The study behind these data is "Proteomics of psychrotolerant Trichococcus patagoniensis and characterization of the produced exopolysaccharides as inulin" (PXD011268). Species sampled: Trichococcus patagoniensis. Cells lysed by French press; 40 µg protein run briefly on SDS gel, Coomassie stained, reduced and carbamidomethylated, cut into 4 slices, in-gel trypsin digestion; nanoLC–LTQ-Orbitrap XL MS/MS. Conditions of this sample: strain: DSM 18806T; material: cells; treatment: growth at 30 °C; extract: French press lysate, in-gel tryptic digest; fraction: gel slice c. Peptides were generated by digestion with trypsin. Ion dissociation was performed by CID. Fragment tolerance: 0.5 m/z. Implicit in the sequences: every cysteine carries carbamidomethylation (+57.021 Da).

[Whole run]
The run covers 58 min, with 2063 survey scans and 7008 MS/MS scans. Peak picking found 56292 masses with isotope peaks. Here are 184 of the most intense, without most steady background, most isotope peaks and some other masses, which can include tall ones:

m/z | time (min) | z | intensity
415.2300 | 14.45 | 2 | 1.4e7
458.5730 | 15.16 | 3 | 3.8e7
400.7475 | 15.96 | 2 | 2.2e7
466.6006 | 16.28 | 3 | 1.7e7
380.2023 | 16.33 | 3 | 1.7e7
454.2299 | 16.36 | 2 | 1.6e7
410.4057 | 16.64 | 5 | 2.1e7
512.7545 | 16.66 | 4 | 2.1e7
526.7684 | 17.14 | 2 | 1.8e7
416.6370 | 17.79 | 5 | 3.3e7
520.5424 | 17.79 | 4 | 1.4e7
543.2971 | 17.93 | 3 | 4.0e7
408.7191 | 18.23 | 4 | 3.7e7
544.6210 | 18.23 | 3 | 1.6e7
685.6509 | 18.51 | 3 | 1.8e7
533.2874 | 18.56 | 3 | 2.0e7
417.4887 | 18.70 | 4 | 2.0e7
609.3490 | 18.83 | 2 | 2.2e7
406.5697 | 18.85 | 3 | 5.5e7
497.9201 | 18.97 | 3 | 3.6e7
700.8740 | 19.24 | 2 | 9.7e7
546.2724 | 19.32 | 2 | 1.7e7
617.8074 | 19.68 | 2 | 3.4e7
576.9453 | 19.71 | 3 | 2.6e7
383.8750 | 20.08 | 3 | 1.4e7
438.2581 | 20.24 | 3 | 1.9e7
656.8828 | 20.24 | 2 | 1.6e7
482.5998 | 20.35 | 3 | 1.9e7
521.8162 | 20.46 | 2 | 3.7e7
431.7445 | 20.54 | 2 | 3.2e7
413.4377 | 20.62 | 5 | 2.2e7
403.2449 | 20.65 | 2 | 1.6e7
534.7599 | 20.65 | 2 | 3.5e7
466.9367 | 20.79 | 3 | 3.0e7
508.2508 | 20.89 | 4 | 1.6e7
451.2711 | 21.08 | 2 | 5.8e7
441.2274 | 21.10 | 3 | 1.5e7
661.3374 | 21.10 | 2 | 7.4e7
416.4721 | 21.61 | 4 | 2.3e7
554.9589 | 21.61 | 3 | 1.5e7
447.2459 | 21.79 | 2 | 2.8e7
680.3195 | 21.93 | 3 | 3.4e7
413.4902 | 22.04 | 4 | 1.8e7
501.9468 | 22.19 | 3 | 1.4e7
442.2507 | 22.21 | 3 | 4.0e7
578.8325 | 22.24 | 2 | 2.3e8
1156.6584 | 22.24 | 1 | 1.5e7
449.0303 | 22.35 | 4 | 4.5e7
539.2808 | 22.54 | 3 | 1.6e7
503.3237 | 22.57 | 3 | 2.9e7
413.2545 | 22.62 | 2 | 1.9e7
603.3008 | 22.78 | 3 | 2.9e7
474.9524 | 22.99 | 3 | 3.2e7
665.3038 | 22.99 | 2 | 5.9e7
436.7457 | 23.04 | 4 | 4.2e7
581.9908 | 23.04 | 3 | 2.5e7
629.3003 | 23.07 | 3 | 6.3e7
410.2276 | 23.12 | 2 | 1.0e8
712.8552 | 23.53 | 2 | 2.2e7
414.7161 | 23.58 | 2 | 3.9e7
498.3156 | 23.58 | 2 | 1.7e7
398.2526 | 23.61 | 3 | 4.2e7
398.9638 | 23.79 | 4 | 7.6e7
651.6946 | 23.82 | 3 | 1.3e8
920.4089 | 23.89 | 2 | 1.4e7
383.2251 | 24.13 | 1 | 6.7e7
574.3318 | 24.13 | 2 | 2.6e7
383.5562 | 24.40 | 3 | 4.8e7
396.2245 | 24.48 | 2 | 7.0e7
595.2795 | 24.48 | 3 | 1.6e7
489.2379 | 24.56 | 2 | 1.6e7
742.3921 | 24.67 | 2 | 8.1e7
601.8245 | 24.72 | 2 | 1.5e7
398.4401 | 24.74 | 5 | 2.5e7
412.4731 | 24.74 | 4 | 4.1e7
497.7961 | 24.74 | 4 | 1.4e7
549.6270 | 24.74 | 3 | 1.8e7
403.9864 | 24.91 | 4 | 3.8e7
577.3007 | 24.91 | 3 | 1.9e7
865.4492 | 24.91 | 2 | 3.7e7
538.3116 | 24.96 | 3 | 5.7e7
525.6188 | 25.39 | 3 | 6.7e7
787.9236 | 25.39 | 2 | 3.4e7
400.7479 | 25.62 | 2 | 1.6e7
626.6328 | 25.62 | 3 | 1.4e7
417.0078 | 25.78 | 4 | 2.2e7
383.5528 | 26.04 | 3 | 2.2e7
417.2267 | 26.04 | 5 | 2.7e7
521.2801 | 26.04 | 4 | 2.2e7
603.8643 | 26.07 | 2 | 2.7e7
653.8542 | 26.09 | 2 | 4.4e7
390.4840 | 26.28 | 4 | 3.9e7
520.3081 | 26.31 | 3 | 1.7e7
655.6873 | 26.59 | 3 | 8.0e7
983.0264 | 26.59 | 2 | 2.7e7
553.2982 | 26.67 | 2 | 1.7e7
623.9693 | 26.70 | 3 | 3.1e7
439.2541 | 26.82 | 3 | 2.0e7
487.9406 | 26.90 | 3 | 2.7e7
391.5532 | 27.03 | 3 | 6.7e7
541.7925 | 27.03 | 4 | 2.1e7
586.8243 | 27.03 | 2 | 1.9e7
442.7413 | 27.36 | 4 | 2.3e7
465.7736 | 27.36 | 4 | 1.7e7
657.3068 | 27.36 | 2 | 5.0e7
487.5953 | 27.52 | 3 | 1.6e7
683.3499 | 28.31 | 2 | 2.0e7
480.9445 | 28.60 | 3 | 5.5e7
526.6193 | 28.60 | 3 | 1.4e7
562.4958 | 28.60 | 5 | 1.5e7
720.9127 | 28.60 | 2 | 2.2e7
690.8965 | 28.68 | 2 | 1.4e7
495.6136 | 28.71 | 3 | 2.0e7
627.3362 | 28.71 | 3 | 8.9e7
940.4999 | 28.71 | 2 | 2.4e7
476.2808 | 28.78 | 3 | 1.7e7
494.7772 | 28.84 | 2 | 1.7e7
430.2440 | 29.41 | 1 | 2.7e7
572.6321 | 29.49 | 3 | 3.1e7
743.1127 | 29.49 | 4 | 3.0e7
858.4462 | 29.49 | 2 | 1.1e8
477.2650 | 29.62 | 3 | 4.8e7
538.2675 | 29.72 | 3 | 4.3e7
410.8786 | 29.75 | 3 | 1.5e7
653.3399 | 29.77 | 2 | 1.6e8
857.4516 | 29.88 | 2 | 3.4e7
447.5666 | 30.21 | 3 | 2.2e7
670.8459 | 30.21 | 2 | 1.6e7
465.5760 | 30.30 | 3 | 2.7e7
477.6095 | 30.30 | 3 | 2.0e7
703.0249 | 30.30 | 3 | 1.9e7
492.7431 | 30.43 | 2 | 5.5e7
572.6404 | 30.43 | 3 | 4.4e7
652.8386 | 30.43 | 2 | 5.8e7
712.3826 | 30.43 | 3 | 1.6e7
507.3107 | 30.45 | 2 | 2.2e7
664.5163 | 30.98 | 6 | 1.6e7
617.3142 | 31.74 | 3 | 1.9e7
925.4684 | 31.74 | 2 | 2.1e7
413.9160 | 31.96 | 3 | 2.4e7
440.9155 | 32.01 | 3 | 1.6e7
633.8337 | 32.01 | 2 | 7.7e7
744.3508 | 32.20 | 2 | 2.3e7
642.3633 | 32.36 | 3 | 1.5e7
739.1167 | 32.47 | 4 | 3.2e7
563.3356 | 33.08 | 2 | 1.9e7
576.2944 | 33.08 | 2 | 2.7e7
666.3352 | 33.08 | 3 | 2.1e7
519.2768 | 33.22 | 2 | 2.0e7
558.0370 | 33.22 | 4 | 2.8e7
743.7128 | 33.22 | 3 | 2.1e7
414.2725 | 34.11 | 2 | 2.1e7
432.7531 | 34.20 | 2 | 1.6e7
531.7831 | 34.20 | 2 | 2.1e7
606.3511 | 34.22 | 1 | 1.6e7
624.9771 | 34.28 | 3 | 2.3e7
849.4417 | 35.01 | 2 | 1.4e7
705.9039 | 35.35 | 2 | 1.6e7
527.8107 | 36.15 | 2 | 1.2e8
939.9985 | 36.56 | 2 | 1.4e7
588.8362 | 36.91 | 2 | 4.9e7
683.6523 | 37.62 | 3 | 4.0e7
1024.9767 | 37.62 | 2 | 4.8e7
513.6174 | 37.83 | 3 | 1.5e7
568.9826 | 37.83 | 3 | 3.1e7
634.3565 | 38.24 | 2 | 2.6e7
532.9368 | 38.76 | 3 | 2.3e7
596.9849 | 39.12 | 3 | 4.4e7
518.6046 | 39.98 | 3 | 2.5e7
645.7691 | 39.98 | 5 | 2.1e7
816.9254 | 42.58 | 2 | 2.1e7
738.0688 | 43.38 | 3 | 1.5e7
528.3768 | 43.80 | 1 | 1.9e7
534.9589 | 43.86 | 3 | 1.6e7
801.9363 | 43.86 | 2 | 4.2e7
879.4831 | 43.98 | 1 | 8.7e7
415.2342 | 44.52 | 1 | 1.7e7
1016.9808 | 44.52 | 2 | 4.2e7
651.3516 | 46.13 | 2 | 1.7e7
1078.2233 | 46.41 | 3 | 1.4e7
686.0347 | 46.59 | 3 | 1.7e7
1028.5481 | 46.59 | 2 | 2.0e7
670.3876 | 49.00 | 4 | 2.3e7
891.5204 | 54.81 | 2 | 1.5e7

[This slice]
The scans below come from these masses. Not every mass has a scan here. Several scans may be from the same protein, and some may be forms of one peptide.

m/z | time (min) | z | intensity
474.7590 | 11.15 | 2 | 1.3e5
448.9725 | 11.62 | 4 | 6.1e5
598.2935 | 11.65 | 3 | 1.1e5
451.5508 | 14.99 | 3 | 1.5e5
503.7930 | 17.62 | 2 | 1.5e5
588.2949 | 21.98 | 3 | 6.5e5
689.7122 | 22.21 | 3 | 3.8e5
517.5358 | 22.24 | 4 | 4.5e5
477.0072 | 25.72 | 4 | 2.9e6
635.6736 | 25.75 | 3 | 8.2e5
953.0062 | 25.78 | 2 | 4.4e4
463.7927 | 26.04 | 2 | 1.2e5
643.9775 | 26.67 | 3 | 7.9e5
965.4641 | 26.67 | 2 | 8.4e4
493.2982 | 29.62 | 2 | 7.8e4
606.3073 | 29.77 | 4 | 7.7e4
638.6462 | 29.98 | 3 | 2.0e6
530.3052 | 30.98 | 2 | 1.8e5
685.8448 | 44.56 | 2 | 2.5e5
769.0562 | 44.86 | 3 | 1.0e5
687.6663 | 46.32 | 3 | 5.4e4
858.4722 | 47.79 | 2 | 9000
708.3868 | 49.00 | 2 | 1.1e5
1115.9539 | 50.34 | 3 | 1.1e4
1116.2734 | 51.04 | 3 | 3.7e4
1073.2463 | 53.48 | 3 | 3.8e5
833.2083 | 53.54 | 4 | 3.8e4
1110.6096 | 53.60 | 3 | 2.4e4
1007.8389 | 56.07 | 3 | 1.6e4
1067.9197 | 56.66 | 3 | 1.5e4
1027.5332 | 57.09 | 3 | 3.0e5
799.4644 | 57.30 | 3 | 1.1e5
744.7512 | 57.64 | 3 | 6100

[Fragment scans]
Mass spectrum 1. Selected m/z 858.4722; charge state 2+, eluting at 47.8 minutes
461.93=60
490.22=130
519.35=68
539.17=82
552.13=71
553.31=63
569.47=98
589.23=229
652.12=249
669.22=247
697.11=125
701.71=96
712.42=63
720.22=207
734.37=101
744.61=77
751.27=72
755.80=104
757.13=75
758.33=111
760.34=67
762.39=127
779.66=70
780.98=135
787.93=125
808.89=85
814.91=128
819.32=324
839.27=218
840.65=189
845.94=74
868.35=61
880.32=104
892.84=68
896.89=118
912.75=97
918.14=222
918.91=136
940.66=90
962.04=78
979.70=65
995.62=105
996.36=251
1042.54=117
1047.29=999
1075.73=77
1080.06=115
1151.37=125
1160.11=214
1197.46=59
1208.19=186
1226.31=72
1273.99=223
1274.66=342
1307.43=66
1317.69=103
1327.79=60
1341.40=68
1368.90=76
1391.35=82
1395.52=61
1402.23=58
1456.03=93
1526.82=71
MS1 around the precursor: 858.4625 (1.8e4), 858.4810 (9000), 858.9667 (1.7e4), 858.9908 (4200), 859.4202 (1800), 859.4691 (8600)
What each peak is:
  490.22 y4
  589.23 y5
  720.22 y6
  819.32 y7
  918.14 y8
  1047.29 y9
  1274.66 y11
  701.71 y12^2
  758.33 y13^2
  808.89 y14^2
  669.22 b6
  996.36 b9
  1341.40 b12
  539.17 b5-17
  652.12 b6-17
  880.32 b8-17
ID: VTIQNLEVVMVDVEK
Estimated confidence: 0.99
Other possibilities: none found

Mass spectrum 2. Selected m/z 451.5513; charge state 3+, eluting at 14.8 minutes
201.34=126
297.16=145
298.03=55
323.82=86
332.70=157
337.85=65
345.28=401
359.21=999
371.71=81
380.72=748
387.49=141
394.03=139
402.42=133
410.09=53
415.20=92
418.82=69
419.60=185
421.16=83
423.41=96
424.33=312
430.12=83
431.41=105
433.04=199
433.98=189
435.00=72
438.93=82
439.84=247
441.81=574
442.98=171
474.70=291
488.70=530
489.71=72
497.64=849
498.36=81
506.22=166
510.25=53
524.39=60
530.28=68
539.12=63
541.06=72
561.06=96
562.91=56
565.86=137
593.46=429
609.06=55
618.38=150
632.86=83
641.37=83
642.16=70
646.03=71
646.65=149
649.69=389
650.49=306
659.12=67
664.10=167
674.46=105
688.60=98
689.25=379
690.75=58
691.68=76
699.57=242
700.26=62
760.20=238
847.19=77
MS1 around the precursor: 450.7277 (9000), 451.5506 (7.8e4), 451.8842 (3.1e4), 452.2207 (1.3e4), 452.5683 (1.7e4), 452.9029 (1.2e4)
What each peak is:
  359.21 y3
  506.22 y4
  593.46 y5
  297.16 y5^2
  664.10 y6
  332.70 y6^2
  561.06 b5
  618.38 b6
  689.25 b7
  345.28 b7^2
  760.20 b8
  380.72 b8^2
  847.19 b9
  424.33 b9^2
  497.64 b10^2
  371.71 b8-18^2
  415.20 b9-18^2
  488.70 b10-18^2
ID: RPGSM(+31.99)GAASFPSR
Estimated confidence: 0.70
Other possibilities: none found

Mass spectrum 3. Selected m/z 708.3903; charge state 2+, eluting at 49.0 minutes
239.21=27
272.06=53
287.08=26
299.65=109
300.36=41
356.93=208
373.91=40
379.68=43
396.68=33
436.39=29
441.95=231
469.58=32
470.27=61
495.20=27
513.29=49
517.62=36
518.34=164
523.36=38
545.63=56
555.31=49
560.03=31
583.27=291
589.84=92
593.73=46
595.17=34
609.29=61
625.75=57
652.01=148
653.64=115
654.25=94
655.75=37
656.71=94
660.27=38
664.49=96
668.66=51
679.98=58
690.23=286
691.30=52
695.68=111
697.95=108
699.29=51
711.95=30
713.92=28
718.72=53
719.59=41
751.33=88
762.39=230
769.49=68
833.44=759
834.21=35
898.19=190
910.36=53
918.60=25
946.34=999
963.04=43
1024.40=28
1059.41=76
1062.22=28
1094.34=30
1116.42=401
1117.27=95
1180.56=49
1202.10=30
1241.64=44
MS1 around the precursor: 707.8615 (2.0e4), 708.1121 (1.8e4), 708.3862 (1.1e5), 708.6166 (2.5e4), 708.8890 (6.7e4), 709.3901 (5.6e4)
What each peak is:
  518.34 y4
  762.39 y6
  833.44 y7
  946.34 y8
  1059.41 y9
  1116.42 y10
  652.01 y11^2
  356.93 b3
  470.27 b4
  583.27 b5
  654.25 b6
  769.49 b7
  898.19 b8
  1094.34 b10
  1241.64 b11
  751.33 b7-18
  272.06 a2
  555.31 a5
  699.29 parent-18^2
  1117.27 y10+i
ID: LWGIIADEPVFR
Estimated confidence: 0.99
Other possibilities: none found

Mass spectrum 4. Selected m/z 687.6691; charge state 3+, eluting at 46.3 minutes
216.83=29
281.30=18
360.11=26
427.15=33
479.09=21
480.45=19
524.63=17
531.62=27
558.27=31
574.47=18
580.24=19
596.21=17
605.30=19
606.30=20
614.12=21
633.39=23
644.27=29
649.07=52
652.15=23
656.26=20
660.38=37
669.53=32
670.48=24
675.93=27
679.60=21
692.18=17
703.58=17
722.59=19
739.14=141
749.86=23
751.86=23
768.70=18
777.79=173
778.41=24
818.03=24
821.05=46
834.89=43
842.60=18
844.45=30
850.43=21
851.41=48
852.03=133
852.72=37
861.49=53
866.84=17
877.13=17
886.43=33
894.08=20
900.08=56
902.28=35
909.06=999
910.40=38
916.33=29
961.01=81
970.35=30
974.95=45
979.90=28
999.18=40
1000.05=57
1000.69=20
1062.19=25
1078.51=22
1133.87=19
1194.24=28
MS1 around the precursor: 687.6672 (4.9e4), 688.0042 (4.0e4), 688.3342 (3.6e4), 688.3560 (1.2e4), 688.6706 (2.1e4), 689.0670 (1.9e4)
What each peak is:
  739.14 y6
  999.18 y8
  777.79 y13^2
  851.41 y14^2
  909.06 y15^2
  360.11 b3
  902.28 b8
  531.62 b9^2
ID: LMDFGKPLCFIDSDQFK
Estimated confidence: 0.99
Other possibilities: none found

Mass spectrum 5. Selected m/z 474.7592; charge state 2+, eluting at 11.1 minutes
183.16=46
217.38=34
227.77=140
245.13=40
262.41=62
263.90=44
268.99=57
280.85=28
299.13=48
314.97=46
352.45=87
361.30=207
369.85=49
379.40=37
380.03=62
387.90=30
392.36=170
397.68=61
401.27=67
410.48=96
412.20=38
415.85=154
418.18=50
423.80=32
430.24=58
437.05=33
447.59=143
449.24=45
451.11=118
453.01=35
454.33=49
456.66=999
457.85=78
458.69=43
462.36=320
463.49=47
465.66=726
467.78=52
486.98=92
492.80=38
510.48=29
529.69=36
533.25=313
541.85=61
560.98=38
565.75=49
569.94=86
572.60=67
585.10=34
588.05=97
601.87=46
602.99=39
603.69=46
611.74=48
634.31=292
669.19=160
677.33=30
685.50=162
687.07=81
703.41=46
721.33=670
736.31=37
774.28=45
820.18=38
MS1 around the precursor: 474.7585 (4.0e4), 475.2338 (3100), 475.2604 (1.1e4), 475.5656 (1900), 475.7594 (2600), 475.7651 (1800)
What each peak is:
  462.36 y4
  533.25 y5
  634.31 y6
  721.33 y7
  314.97 b4
  486.98 b6
  588.05 b7
  687.07 b8
  774.28 b9
  245.13 y2-17
  703.41 y7-18
  669.19 b8-18
  361.30 y3 or y7^2
  465.66 parent-18^2
  463.49 y4+i
ID: AGVSTATVSR
Estimated confidence: 0.99
Other possibilities: none found

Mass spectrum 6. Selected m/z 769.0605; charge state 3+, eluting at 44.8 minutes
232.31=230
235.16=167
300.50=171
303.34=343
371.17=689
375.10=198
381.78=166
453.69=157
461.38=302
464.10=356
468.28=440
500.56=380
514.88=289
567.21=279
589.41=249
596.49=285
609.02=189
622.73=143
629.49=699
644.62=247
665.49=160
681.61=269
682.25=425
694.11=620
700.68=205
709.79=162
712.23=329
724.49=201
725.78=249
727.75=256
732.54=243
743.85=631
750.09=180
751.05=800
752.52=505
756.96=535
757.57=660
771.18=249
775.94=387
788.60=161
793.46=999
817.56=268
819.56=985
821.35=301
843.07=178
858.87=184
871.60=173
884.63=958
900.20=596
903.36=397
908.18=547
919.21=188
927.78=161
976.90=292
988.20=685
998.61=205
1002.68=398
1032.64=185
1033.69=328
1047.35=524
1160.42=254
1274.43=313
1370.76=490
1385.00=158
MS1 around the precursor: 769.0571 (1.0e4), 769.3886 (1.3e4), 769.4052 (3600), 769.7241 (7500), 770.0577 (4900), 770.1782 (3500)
Compared with scan 1, the neutral mass is about 589.23 Da heavier. The peaks in common include that scan's y5, y7, y9 and y11.
What each peak is:
  375.10 y3
  589.41 y5
  819.56 y7
  1047.35 y9
  1160.42 y10
  1274.43 y11
  903.36 b8
  694.11 b12^2
  743.85 b13^2
  793.46 b14^2
  908.18 b16^2
  858.87 b15^2 or y15^2
ID: M(+15.99)GNDRVTIQNLEVVMVDVEK
Estimated confidence: 0.99
Other possibilities: none found

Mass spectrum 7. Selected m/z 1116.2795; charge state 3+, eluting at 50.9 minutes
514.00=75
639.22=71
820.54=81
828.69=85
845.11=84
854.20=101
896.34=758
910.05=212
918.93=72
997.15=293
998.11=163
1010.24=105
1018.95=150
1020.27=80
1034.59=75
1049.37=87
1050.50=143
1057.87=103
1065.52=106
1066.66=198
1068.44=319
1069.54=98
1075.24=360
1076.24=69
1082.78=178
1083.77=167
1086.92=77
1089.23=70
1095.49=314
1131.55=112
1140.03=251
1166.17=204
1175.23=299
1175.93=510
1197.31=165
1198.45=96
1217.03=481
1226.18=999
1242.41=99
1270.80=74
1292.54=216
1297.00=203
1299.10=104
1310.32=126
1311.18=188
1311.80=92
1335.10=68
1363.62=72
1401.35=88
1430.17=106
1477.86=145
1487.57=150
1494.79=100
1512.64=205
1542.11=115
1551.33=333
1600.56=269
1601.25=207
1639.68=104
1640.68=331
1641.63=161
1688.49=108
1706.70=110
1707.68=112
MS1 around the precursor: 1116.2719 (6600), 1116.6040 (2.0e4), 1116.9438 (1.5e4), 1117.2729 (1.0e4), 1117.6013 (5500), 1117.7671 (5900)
What each peak is:
  896.34 y8
  1068.44 y10
  1197.31 y11
  1706.70 y16
  854.20 y16^2
  1242.41 b11
  1640.68 b15
  820.54 b15^2
  918.93 b17^2
  1018.95 b19^2
  1075.24 b20^2
  1140.03 b21^2
  1175.93 b22^2
  1226.18 b23^2
  1487.57 b28^2
  1551.33 b29^2
  1050.50 y10-18
  1292.54 y12-18
  1217.03 b23-18^2
  1542.11 b29-18^2
  1600.56 b30^2 or y30-18^2
  1069.54 y10+i
  1198.45 y11+i
  1641.63 b15+i
  1707.68 y16+i
ID: KVGM(+15.99)TQFFTAN(+0.98)GELVPVTVIEATPNVVLQVK
Estimated confidence: 0.75
Other possibilities: KVGM(+15.99)TQ(+0.98)FFTANGELVPVTVIEATPNVVLQVK (confidence 0.10)

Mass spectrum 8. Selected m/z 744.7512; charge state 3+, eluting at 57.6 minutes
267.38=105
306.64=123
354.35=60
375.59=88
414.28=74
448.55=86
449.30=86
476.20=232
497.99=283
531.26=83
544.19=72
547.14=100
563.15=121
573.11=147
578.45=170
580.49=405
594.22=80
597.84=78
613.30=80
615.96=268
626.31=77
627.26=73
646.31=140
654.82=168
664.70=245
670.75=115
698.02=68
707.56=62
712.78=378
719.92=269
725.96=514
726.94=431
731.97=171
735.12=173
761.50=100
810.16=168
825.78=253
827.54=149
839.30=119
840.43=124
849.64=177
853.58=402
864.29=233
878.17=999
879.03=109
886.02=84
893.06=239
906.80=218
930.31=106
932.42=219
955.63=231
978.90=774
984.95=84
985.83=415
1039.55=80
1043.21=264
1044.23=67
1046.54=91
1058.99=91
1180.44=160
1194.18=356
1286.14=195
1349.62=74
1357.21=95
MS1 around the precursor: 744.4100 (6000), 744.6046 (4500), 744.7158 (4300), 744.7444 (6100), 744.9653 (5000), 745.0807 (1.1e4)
What each peak is: no ion series assigned
ID: unknown

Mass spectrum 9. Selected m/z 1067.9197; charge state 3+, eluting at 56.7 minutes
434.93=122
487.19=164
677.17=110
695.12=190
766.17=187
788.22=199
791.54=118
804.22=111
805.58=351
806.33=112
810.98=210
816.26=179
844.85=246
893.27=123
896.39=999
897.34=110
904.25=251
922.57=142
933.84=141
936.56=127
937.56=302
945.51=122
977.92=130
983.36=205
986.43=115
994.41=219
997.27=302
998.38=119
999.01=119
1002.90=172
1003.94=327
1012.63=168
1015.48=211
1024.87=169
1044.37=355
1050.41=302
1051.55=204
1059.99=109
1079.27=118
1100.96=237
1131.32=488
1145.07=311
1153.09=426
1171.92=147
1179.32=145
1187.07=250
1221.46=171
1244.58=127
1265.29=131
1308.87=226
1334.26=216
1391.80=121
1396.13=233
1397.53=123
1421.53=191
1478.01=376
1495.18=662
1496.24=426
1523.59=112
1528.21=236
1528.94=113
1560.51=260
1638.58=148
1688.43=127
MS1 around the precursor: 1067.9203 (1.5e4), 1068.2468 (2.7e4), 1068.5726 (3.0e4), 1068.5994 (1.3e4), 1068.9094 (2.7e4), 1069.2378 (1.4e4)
What each peak is:
  487.19 y4
  896.39 y8
  997.27 y9
  805.58 y15^2
  1024.87 y19^2
  1523.59 y28^2
  810.98 b7
  983.36 b9
  1002.90 b19^2
  1308.87 b25^2
  1528.21 b29^2
  1050.41 y10-18
  1015.48 y19-18^2
  1187.07 y23-18^2
  1079.27 b10-18
  1265.29 b12-18
  937.56 b18-18^2
  897.34 y8+i
  998.38 y9+i
  1051.55 y10-18+i
ID: VGMTQFFTANGELVPVTVIEATPNVVLQVK
Estimated confidence: 0.90
Other possibilities: none found

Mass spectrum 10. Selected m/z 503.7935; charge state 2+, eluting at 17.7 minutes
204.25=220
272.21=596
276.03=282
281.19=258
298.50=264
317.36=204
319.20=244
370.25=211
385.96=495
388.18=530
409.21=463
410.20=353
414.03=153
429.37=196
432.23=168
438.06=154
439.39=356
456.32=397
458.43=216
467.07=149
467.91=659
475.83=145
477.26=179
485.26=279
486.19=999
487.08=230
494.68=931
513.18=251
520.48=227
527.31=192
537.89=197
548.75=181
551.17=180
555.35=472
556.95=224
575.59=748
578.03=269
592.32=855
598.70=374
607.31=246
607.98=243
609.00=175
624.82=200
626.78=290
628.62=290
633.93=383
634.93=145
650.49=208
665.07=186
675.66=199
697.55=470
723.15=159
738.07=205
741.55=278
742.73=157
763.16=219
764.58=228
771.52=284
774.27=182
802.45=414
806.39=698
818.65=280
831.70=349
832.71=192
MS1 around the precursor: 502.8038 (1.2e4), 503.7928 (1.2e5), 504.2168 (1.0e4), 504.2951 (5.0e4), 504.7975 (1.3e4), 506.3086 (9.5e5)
What each peak is:
  272.21 y2
  409.21 y3
  806.39 y8
  485.26 b6
  494.68 parent-18^2
ID: SLGGAVIHPR
Estimated confidence: 0.40
Other possibilities: none found

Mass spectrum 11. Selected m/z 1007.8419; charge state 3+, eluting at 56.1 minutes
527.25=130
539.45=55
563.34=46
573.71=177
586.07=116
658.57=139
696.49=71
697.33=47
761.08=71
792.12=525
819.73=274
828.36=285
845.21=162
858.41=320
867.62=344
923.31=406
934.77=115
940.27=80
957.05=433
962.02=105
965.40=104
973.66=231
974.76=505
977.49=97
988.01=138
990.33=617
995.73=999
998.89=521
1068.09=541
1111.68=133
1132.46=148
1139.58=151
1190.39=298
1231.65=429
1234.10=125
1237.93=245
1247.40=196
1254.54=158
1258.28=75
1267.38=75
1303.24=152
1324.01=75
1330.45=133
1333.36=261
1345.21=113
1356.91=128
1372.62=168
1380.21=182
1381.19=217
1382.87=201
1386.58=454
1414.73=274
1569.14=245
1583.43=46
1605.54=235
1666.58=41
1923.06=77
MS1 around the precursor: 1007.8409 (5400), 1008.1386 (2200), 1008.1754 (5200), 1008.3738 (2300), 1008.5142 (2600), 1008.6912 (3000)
What each peak is: no ion series assigned
ID: unidentified

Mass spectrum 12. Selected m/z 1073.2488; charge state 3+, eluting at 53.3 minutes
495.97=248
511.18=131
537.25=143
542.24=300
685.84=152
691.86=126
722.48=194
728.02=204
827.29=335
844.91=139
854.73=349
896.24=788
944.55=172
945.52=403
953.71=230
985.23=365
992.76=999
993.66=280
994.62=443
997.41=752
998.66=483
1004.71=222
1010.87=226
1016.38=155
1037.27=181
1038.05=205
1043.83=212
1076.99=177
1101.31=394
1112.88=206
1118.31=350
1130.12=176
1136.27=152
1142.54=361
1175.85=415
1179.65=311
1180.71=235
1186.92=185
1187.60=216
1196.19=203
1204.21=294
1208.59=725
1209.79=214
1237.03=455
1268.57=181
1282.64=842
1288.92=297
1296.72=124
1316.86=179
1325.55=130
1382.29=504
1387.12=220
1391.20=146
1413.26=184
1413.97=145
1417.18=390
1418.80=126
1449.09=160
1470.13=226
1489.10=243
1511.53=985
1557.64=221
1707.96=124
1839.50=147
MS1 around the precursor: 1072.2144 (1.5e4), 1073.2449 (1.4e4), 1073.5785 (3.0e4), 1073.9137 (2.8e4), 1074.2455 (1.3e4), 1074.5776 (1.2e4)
Relative to scan 9, this peptide measures about 15.99 Da heavier. The peaks in common include scan 9's y8 and y9. Moved by the same mass, divided by the ion's charge: that scan's b7 to 827.29, b19^2 to 1010.87, b25^2 to 1316.86.
What each peak is:
  896.24 y8
  997.41 y9
  1196.19 y23^2
  827.29 b7
  1511.53 b14
  854.73 b16^2
  1010.87 b19^2
  1316.86 b25^2
  945.52 b18-18^2
ID: VGM(+15.99)TQFFTANGELVPVTVIEATPNVVLQVK
Estimated confidence: 0.60
Other possibilities: none found

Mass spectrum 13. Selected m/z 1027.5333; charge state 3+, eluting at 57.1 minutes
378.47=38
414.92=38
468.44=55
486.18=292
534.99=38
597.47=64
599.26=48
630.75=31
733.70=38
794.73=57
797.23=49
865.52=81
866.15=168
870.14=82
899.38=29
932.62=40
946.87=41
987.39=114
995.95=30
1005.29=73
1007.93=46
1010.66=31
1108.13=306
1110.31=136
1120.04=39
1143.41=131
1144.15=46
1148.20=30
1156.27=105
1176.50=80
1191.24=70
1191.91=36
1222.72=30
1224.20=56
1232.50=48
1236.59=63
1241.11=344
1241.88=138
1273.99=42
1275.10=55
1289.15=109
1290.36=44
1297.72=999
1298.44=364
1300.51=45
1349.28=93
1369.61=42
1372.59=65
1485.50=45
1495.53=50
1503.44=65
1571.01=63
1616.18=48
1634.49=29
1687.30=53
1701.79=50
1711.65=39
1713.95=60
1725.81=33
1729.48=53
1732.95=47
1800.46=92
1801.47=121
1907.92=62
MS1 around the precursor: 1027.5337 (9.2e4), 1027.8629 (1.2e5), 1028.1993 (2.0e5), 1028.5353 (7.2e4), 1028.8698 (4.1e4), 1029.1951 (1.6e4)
What each peak is:
  486.18 y4
  599.26 y5
  1713.95 y17
  1108.13 y22^2
  1143.41 y23^2
  534.99 b6
  866.15 b9
  1110.31 b11
  1156.27 b24^2
  1241.11 b26^2
  1297.72 b27^2
  1232.50 b26-18^2
  1289.15 b27-18^2
ID: ADGFGSFIAPFIGSGPAATFSQNAGLIPLTR
Estimated confidence: 0.60
Other possibilities: none found

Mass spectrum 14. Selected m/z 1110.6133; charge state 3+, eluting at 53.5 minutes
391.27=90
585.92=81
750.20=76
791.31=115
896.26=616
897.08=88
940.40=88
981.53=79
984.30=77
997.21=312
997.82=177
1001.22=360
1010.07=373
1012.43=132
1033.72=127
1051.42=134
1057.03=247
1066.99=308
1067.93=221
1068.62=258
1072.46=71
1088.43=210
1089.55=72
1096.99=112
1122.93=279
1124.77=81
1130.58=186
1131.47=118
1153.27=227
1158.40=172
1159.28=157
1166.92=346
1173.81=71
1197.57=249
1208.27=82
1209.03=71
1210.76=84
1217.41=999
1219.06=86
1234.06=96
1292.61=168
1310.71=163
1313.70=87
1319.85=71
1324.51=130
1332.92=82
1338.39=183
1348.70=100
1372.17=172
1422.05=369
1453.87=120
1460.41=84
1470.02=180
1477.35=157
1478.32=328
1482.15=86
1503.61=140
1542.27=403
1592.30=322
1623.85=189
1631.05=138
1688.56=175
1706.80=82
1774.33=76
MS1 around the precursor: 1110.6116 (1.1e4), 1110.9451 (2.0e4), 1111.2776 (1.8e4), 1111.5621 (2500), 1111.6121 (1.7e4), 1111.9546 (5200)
Compared with scan 9, the neutral mass is about 128.08 Da heavier. Shared peaks include that scan's y8 and y9. Moved by the same mass, divided by the ion's charge: scan 9's b19^2 to 1066.99 (b20^2 here), b29^2 to 1592.30 (b30^2 here).
What each peak is:
  896.26 y8
  997.21 y9
  1068.62 y10
  1197.57 y11
  1310.71 y12
  1706.80 y16
  1623.85 b15
  1066.99 b20^2
  1166.92 b22^2
  1217.41 b23^2
  1422.05 b27^2
  1592.30 b30^2
  1292.61 y12-18
  1470.02 b28-18^2
  1012.43 a9
  1158.40 b22-18^2 or b22-17^2
  897.08 y8+i
ID: KVGMTQFFTANGELVPVTVIEATPNVVLQVK
Estimated confidence: 0.90
Other possibilities: none found

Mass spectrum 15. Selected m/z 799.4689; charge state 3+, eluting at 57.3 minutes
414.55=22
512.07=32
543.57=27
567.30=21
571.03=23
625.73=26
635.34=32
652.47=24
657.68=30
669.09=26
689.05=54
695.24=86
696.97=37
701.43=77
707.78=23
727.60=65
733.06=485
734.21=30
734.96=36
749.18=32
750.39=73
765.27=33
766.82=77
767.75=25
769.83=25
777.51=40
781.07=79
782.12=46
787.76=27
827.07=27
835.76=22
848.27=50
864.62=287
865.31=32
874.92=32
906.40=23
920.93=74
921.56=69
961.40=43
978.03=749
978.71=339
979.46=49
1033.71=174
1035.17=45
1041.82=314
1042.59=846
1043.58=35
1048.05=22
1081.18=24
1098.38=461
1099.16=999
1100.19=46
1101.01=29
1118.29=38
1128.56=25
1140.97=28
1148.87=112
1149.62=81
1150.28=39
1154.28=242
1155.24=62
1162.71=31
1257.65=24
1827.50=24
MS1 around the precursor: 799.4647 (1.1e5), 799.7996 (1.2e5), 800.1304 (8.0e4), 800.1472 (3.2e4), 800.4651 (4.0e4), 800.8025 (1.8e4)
What each peak is:
  635.34 y11^2
  750.39 y13^2
  864.62 y15^2
  978.03 y17^2
  1042.59 y18^2
  695.24 y18^3
  1098.38 y19^2
  733.06 y19^3
  1148.87 y20^2
  906.40 b16^2
ID: VTIQNLEVVMVDVEKNVILIK
Estimated confidence: 0.99
Other possibilities: none found

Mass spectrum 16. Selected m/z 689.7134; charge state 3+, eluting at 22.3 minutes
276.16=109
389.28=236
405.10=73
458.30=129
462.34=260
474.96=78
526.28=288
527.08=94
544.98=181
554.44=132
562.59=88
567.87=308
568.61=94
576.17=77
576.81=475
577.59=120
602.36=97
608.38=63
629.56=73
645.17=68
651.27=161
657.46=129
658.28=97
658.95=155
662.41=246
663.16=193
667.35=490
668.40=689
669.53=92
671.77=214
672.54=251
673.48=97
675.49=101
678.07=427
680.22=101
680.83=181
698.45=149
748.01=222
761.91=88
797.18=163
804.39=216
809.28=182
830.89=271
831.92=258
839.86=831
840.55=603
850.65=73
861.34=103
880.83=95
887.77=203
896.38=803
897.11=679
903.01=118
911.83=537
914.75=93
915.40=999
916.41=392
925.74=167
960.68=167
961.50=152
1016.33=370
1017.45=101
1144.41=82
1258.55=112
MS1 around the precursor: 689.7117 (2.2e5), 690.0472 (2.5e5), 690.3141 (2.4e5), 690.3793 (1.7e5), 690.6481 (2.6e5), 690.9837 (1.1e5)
What each peak is:
  915.40 y9
  1016.33 y10
  1144.41 y11
  1258.55 y12
  698.45 y13^2
  748.01 y14^2
  804.39 y15^2
  839.86 y16^2
  896.38 y17^2
  960.68 y18^2
  276.16 b2
  389.28 b3
  809.28 b7
  405.10 b7^2
  462.34 b8^2
  526.28 b9^2
  576.81 b10^2
  797.18 b14^2
  925.74 b17^2
  567.87 b10-18^2
  680.83 b12-18^2
  458.30 y9^2 or y5-17
  916.41 y9+i
  1017.45 y10+i
ID: M(+15.99)KIALVHNQTPETLSVAAK
Estimated confidence: 0.99
Other possibilities: none found

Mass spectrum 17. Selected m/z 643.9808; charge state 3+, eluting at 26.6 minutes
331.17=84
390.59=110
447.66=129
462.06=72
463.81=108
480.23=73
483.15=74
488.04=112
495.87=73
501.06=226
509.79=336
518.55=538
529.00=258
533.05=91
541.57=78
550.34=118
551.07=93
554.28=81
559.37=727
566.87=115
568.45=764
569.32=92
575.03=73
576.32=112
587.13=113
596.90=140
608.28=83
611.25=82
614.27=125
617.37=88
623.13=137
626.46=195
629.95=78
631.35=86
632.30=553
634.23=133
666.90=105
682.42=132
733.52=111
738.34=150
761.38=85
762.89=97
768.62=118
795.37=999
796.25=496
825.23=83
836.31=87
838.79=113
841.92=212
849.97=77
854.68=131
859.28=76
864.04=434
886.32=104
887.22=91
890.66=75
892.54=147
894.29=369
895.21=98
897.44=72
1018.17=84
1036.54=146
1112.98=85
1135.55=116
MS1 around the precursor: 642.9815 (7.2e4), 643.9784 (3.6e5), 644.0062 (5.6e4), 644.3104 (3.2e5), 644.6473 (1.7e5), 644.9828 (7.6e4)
What each peak is:
  738.34 y6
  795.37 y7
  894.29 y8
  447.66 y8^2
  841.92 y15^2
  1036.54 b9
  518.55 b9^2
  1135.55 b10
  568.45 b10^2
  596.90 b11^2
  864.04 b15^2
  509.79 b9-18^2
  559.37 b10-18^2
  796.25 y7+i
  895.21 y8+i
ID: M(+15.99)TFKEPASQVGQYGWGK
Estimated confidence: 0.99
Other possibilities: none found

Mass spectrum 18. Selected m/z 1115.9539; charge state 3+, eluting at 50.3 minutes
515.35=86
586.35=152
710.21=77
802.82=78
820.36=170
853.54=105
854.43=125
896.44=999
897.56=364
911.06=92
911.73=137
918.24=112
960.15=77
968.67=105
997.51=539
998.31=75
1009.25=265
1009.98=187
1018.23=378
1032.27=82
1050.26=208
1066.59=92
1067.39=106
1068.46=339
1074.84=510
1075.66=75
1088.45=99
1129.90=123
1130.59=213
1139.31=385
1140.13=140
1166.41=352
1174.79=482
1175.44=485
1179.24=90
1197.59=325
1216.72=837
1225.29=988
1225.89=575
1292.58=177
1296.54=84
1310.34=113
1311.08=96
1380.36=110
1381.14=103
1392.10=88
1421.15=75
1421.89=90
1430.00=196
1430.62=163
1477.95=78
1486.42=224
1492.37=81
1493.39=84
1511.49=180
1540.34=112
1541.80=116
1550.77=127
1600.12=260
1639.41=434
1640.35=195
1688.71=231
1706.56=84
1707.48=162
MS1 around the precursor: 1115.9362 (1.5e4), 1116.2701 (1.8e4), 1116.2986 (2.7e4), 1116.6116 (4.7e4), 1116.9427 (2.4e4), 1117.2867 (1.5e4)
Compared with scan 14, the neutral mass is about 16.02 Da heavier. Recurring here: scan 14's y8, y9, y10 and y11. Moved by the same mass, divided by the ion's charge: that scan's b20^2 to 1074.84, b23^2 to 1225.29.
What each peak is:
  586.35 y5
  896.44 y8
  997.51 y9
  1068.46 y10
  1197.59 y11
  854.43 y16^2
  820.36 b15^2
  918.24 b17^2
  1018.23 b19^2
  1074.84 b20^2
  1139.31 b21^2
  1175.44 b22^2
  1225.29 b23^2
  1430.62 b27^2
  1292.58 y12-18
  1130.59 b21-18^2
  1216.72 b23-18^2
  1421.15 b27-18^2
  1477.95 b28-18^2
  1541.80 b29-18^2
  1550.77 b29^2 or y29-18^2
  1600.12 b30^2 or y30-18^2
  897.56 y8+i
  998.31 y9+i
ID: KVGM(+15.99)TQFFTANGELVPVTVIEATPNVVLQVK
Estimated confidence: 0.99
Other possibilities: none found

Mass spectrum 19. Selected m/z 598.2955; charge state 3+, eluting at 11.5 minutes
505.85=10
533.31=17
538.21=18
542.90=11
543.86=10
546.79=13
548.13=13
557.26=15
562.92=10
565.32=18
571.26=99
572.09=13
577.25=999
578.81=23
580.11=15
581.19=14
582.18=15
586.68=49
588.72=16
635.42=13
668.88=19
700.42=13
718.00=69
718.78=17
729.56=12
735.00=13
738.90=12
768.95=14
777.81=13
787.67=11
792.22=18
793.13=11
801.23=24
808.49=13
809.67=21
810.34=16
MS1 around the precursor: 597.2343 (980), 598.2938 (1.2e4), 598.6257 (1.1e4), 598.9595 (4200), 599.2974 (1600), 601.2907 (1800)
What each peak is:
  718.00 b13^2
ID: YHRRPGSM(+15.99)GAASFPSR
Estimated confidence: 0.90
Other possibilities: none found

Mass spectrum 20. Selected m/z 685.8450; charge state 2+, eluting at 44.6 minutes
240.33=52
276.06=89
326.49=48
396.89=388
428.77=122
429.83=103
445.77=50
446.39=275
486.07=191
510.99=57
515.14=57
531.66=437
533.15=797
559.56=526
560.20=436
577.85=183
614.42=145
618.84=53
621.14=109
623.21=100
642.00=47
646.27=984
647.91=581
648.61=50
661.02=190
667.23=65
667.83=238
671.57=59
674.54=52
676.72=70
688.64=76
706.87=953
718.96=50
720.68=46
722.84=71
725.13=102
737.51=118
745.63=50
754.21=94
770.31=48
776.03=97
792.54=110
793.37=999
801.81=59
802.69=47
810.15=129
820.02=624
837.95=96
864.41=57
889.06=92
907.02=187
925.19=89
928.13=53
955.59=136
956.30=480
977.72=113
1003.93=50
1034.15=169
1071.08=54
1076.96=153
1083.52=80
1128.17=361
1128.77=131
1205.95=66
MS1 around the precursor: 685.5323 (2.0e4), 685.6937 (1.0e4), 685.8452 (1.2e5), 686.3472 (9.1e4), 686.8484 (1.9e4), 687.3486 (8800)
What each peak is:
  276.06 y2
  446.39 y4
  533.15 y5
  646.27 y6
  793.37 y7
  956.30 y8
  1128.17 y10
  621.14 y11^2
  725.13 b6
  925.19 b8
  515.14 y5-18
  560.20 b5-18
  396.89 y7^2 or b4-18
  676.72 parent-18^2
ID: ELGDYFLSGLEK
Estimated confidence: 0.99
Other possibilities: none found

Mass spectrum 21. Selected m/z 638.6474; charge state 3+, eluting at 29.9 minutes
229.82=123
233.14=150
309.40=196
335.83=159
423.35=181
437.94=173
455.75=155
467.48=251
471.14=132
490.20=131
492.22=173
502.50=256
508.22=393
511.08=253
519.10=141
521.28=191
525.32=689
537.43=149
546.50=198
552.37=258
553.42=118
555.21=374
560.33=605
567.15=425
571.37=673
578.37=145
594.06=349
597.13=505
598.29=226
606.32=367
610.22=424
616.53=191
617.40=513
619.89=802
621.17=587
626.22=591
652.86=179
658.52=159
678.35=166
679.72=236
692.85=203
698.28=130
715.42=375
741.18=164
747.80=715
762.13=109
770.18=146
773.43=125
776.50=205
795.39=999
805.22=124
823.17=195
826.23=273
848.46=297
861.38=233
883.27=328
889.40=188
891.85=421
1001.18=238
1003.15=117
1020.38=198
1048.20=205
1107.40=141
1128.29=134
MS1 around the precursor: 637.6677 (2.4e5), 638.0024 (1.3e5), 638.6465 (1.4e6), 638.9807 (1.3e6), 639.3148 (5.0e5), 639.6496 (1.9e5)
Relative to scan 17, the neutral mass is about 16.00 Da lighter. Recurring here: scan 17's y7. Shifted by that mass, divided by the ion's charge: that scan's b9 to 1020.38, b10^2 to 560.33.
What each peak is:
  610.22 y5
  795.39 y7
  555.21 y10^2
  891.85 y16^2
  233.14 b2
  508.22 b4
  805.22 b7
  1020.38 b9
  560.33 b10^2
  652.86 b12^2
  490.20 b4-18
ID: MTFKEPASQVGQYGWGK
Estimated confidence: 0.90
Other possibilities: none found

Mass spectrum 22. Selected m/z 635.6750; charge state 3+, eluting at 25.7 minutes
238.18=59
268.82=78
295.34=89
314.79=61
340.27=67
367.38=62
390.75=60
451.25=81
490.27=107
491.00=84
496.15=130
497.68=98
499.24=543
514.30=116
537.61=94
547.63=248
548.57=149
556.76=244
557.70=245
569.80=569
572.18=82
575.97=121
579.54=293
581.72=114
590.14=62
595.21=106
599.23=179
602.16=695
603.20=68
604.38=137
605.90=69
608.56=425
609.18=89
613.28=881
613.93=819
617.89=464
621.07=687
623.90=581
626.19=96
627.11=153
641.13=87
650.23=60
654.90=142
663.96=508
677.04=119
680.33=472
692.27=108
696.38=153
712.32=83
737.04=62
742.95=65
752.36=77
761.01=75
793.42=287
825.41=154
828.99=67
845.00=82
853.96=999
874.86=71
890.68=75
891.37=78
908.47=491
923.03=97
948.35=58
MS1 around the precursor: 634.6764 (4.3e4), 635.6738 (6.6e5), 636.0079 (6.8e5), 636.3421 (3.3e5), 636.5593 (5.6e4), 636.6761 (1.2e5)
What each peak is:
  680.33 y6
  793.42 y7
  908.47 y8
  575.97 y10^2
  696.38 y12^2
  761.01 y13^2
  825.41 y14^2
  853.96 y15^2
  569.80 y15^3
  602.16 y16^3
  514.30 b5
  499.24 b9^2
  556.76 b10^2
  613.28 b11^2
  663.96 b12^2
  692.27 b13^2
  742.95 b14^2
  238.18 b3-18
  496.15 b5-18
  609.18 b6-18
  604.38 b11-18^2
  654.90 b12-18^2
  599.23 a6
ID: TPGEELKNKDITGTVFR
Estimated confidence: 0.99
Other possibilities: none found

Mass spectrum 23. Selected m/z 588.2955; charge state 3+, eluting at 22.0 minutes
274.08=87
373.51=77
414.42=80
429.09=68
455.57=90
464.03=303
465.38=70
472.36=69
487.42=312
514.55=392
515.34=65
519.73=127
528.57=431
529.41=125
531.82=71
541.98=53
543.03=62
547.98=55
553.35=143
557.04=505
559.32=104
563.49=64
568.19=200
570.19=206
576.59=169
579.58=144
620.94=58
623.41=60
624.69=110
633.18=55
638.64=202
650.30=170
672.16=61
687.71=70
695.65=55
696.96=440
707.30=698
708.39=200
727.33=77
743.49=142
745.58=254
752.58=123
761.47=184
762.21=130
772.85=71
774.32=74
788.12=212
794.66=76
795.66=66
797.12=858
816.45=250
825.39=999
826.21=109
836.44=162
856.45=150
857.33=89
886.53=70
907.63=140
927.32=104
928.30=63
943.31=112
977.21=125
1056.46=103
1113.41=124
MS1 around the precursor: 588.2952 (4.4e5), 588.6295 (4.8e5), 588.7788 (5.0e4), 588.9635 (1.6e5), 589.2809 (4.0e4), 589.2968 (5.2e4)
What each peak is:
  274.08 y2
  487.42 y4
  650.30 y5
  707.30 y6
  836.44 y7
  907.63 y8
  696.96 y12^2
  761.47 y13^2
  797.12 y14^2
  531.82 y14^3
  825.39 y15^2
  727.33 b7
  856.45 b8
  927.32 b9
  464.03 b9^2
  1056.46 b10
  528.57 b10^2
  1113.41 b11
  557.04 b11^2
  745.58 b14^2
  623.41 y11-18^2
  752.58 y13-18^2
  788.12 y14-18^2
  816.45 y15-18^2
  519.73 b10-18^2
  708.39 y6+i
  857.33 b8+i
  928.30 b9+i
ID: LGAEERAEAEGYNVVR
Estimated confidence: 0.99
Other possibilities: none found

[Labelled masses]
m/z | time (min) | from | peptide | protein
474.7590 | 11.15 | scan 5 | AGVSTATVSR | LacI family transcriptional regulator (A0A2T5I961)
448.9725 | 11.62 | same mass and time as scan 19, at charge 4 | YHRRPGSM(+15.99)GAASFPSR | rplC
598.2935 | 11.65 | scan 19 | YHRRPGSM(+15.99)GAASFPSR | rplC
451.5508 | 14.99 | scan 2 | RPGSM(+31.99)GAASFPSR (uncertain) | rplC, if the peptide is right
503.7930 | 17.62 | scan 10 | SLGGAVIHPR (only a guess) | nadK, if the peptide is right
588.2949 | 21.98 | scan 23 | LGAEERAEAEGYNVVR | LacI family transcriptional regulator (A0A2T5I961)
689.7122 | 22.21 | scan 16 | M(+15.99)KIALVHNQTPETLSVAAK | nadK
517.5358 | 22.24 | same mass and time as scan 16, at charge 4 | M(+15.99)KIALVHNQTPETLSVAAK | nadK
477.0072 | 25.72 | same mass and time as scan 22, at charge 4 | TPGEELKNKDITGTVFR | S1 motif domain-containing protein (A0A2T5ILI3)
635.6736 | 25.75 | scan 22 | TPGEELKNKDITGTVFR | S1 motif domain-containing protein (A0A2T5ILI3)
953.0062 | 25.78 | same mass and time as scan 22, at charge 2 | TPGEELKNKDITGTVFR | S1 motif domain-containing protein (A0A2T5ILI3)
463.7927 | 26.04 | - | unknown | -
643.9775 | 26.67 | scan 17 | M(+15.99)TFKEPASQVGQYGWGK | S1 motif domain-containing protein (A0A2T5ILI3)
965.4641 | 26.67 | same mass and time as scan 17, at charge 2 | M(+15.99)TFKEPASQVGQYGWGK | S1 motif domain-containing protein (A0A2T5ILI3)
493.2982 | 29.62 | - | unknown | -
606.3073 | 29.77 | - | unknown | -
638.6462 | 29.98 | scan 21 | MTFKEPASQVGQYGWGK | S1 motif domain-containing protein (A0A2T5ILI3)
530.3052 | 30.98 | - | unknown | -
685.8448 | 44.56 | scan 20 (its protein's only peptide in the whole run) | ELGDYFLSGLEK | cysteine desulfurase (A0A2T5IR77) (rests on one peptide)
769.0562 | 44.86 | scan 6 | M(+15.99)GNDRVTIQNLEVVMVDVEK | rplC
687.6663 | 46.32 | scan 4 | LMDFGKPLCFIDSDQFK | LacI family transcriptional regulator (A0A2T5I961)
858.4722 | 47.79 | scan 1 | VTIQNLEVVMVDVEK | rplC
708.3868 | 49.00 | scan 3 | LWGIIADEPVFR | S1 motif domain-containing protein (A0A2T5ILI3)
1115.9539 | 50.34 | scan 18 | KVGM(+15.99)TQFFTANGELVPVTVIEATPNVVLQVK | rplC
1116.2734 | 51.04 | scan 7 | KVGM(+15.99)TQFFTAN(+0.98)GELVPVTVIEATPNVVLQVK (site uncertain) | rplC
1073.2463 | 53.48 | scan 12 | VGM(+15.99)TQFFTANGELVPVTVIEATPNVVLQVK (uncertain) | rplC, if the peptide is right
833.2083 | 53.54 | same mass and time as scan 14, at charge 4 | KVGMTQFFTANGELVPVTVIEATPNVVLQVK | rplC
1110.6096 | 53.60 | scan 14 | KVGMTQFFTANGELVPVTVIEATPNVVLQVK | rplC
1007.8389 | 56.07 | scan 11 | unknown | -
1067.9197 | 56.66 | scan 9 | VGMTQFFTANGELVPVTVIEATPNVVLQVK | rplC
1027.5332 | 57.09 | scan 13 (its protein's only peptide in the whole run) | ADGFGSFIAPFIGSGPAATFSQNAGLIPLTR (uncertain) | NCS2 family nucleobase:cation symporter-2 (A0A2T5IDS2), if the peptide is right (rests on one peptide)
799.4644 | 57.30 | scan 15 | VTIQNLEVVMVDVEKNVILIK | rplC
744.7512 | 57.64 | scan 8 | unknown | -

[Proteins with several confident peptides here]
- Scans 1, 6, 7, 9, 14, 15, 18 and 19: 6 peptides of Large ribosomal subunit protein uL3 (rplC, A0A2T5IPA3). These scans cover residues 9-39, 139-154 and 165-190 of its 212 residues. Scans 2 and 12 may belong here too.
- Scans 3, 17, 21 and 22: 3 peptides of S1 motif domain-containing protein (C8U37_10754, A0A2T5ILI3). These scans cover residues 61-77, 131-142 and 147-163 of its 288 residues.
- Scans 4, 5 and 23: 3 peptides of LacI family transcriptional regulator (C8U37_12915, A0A2T5I961). These scans cover residues 11-20, 81-96 and 126-142 of its 328 residues.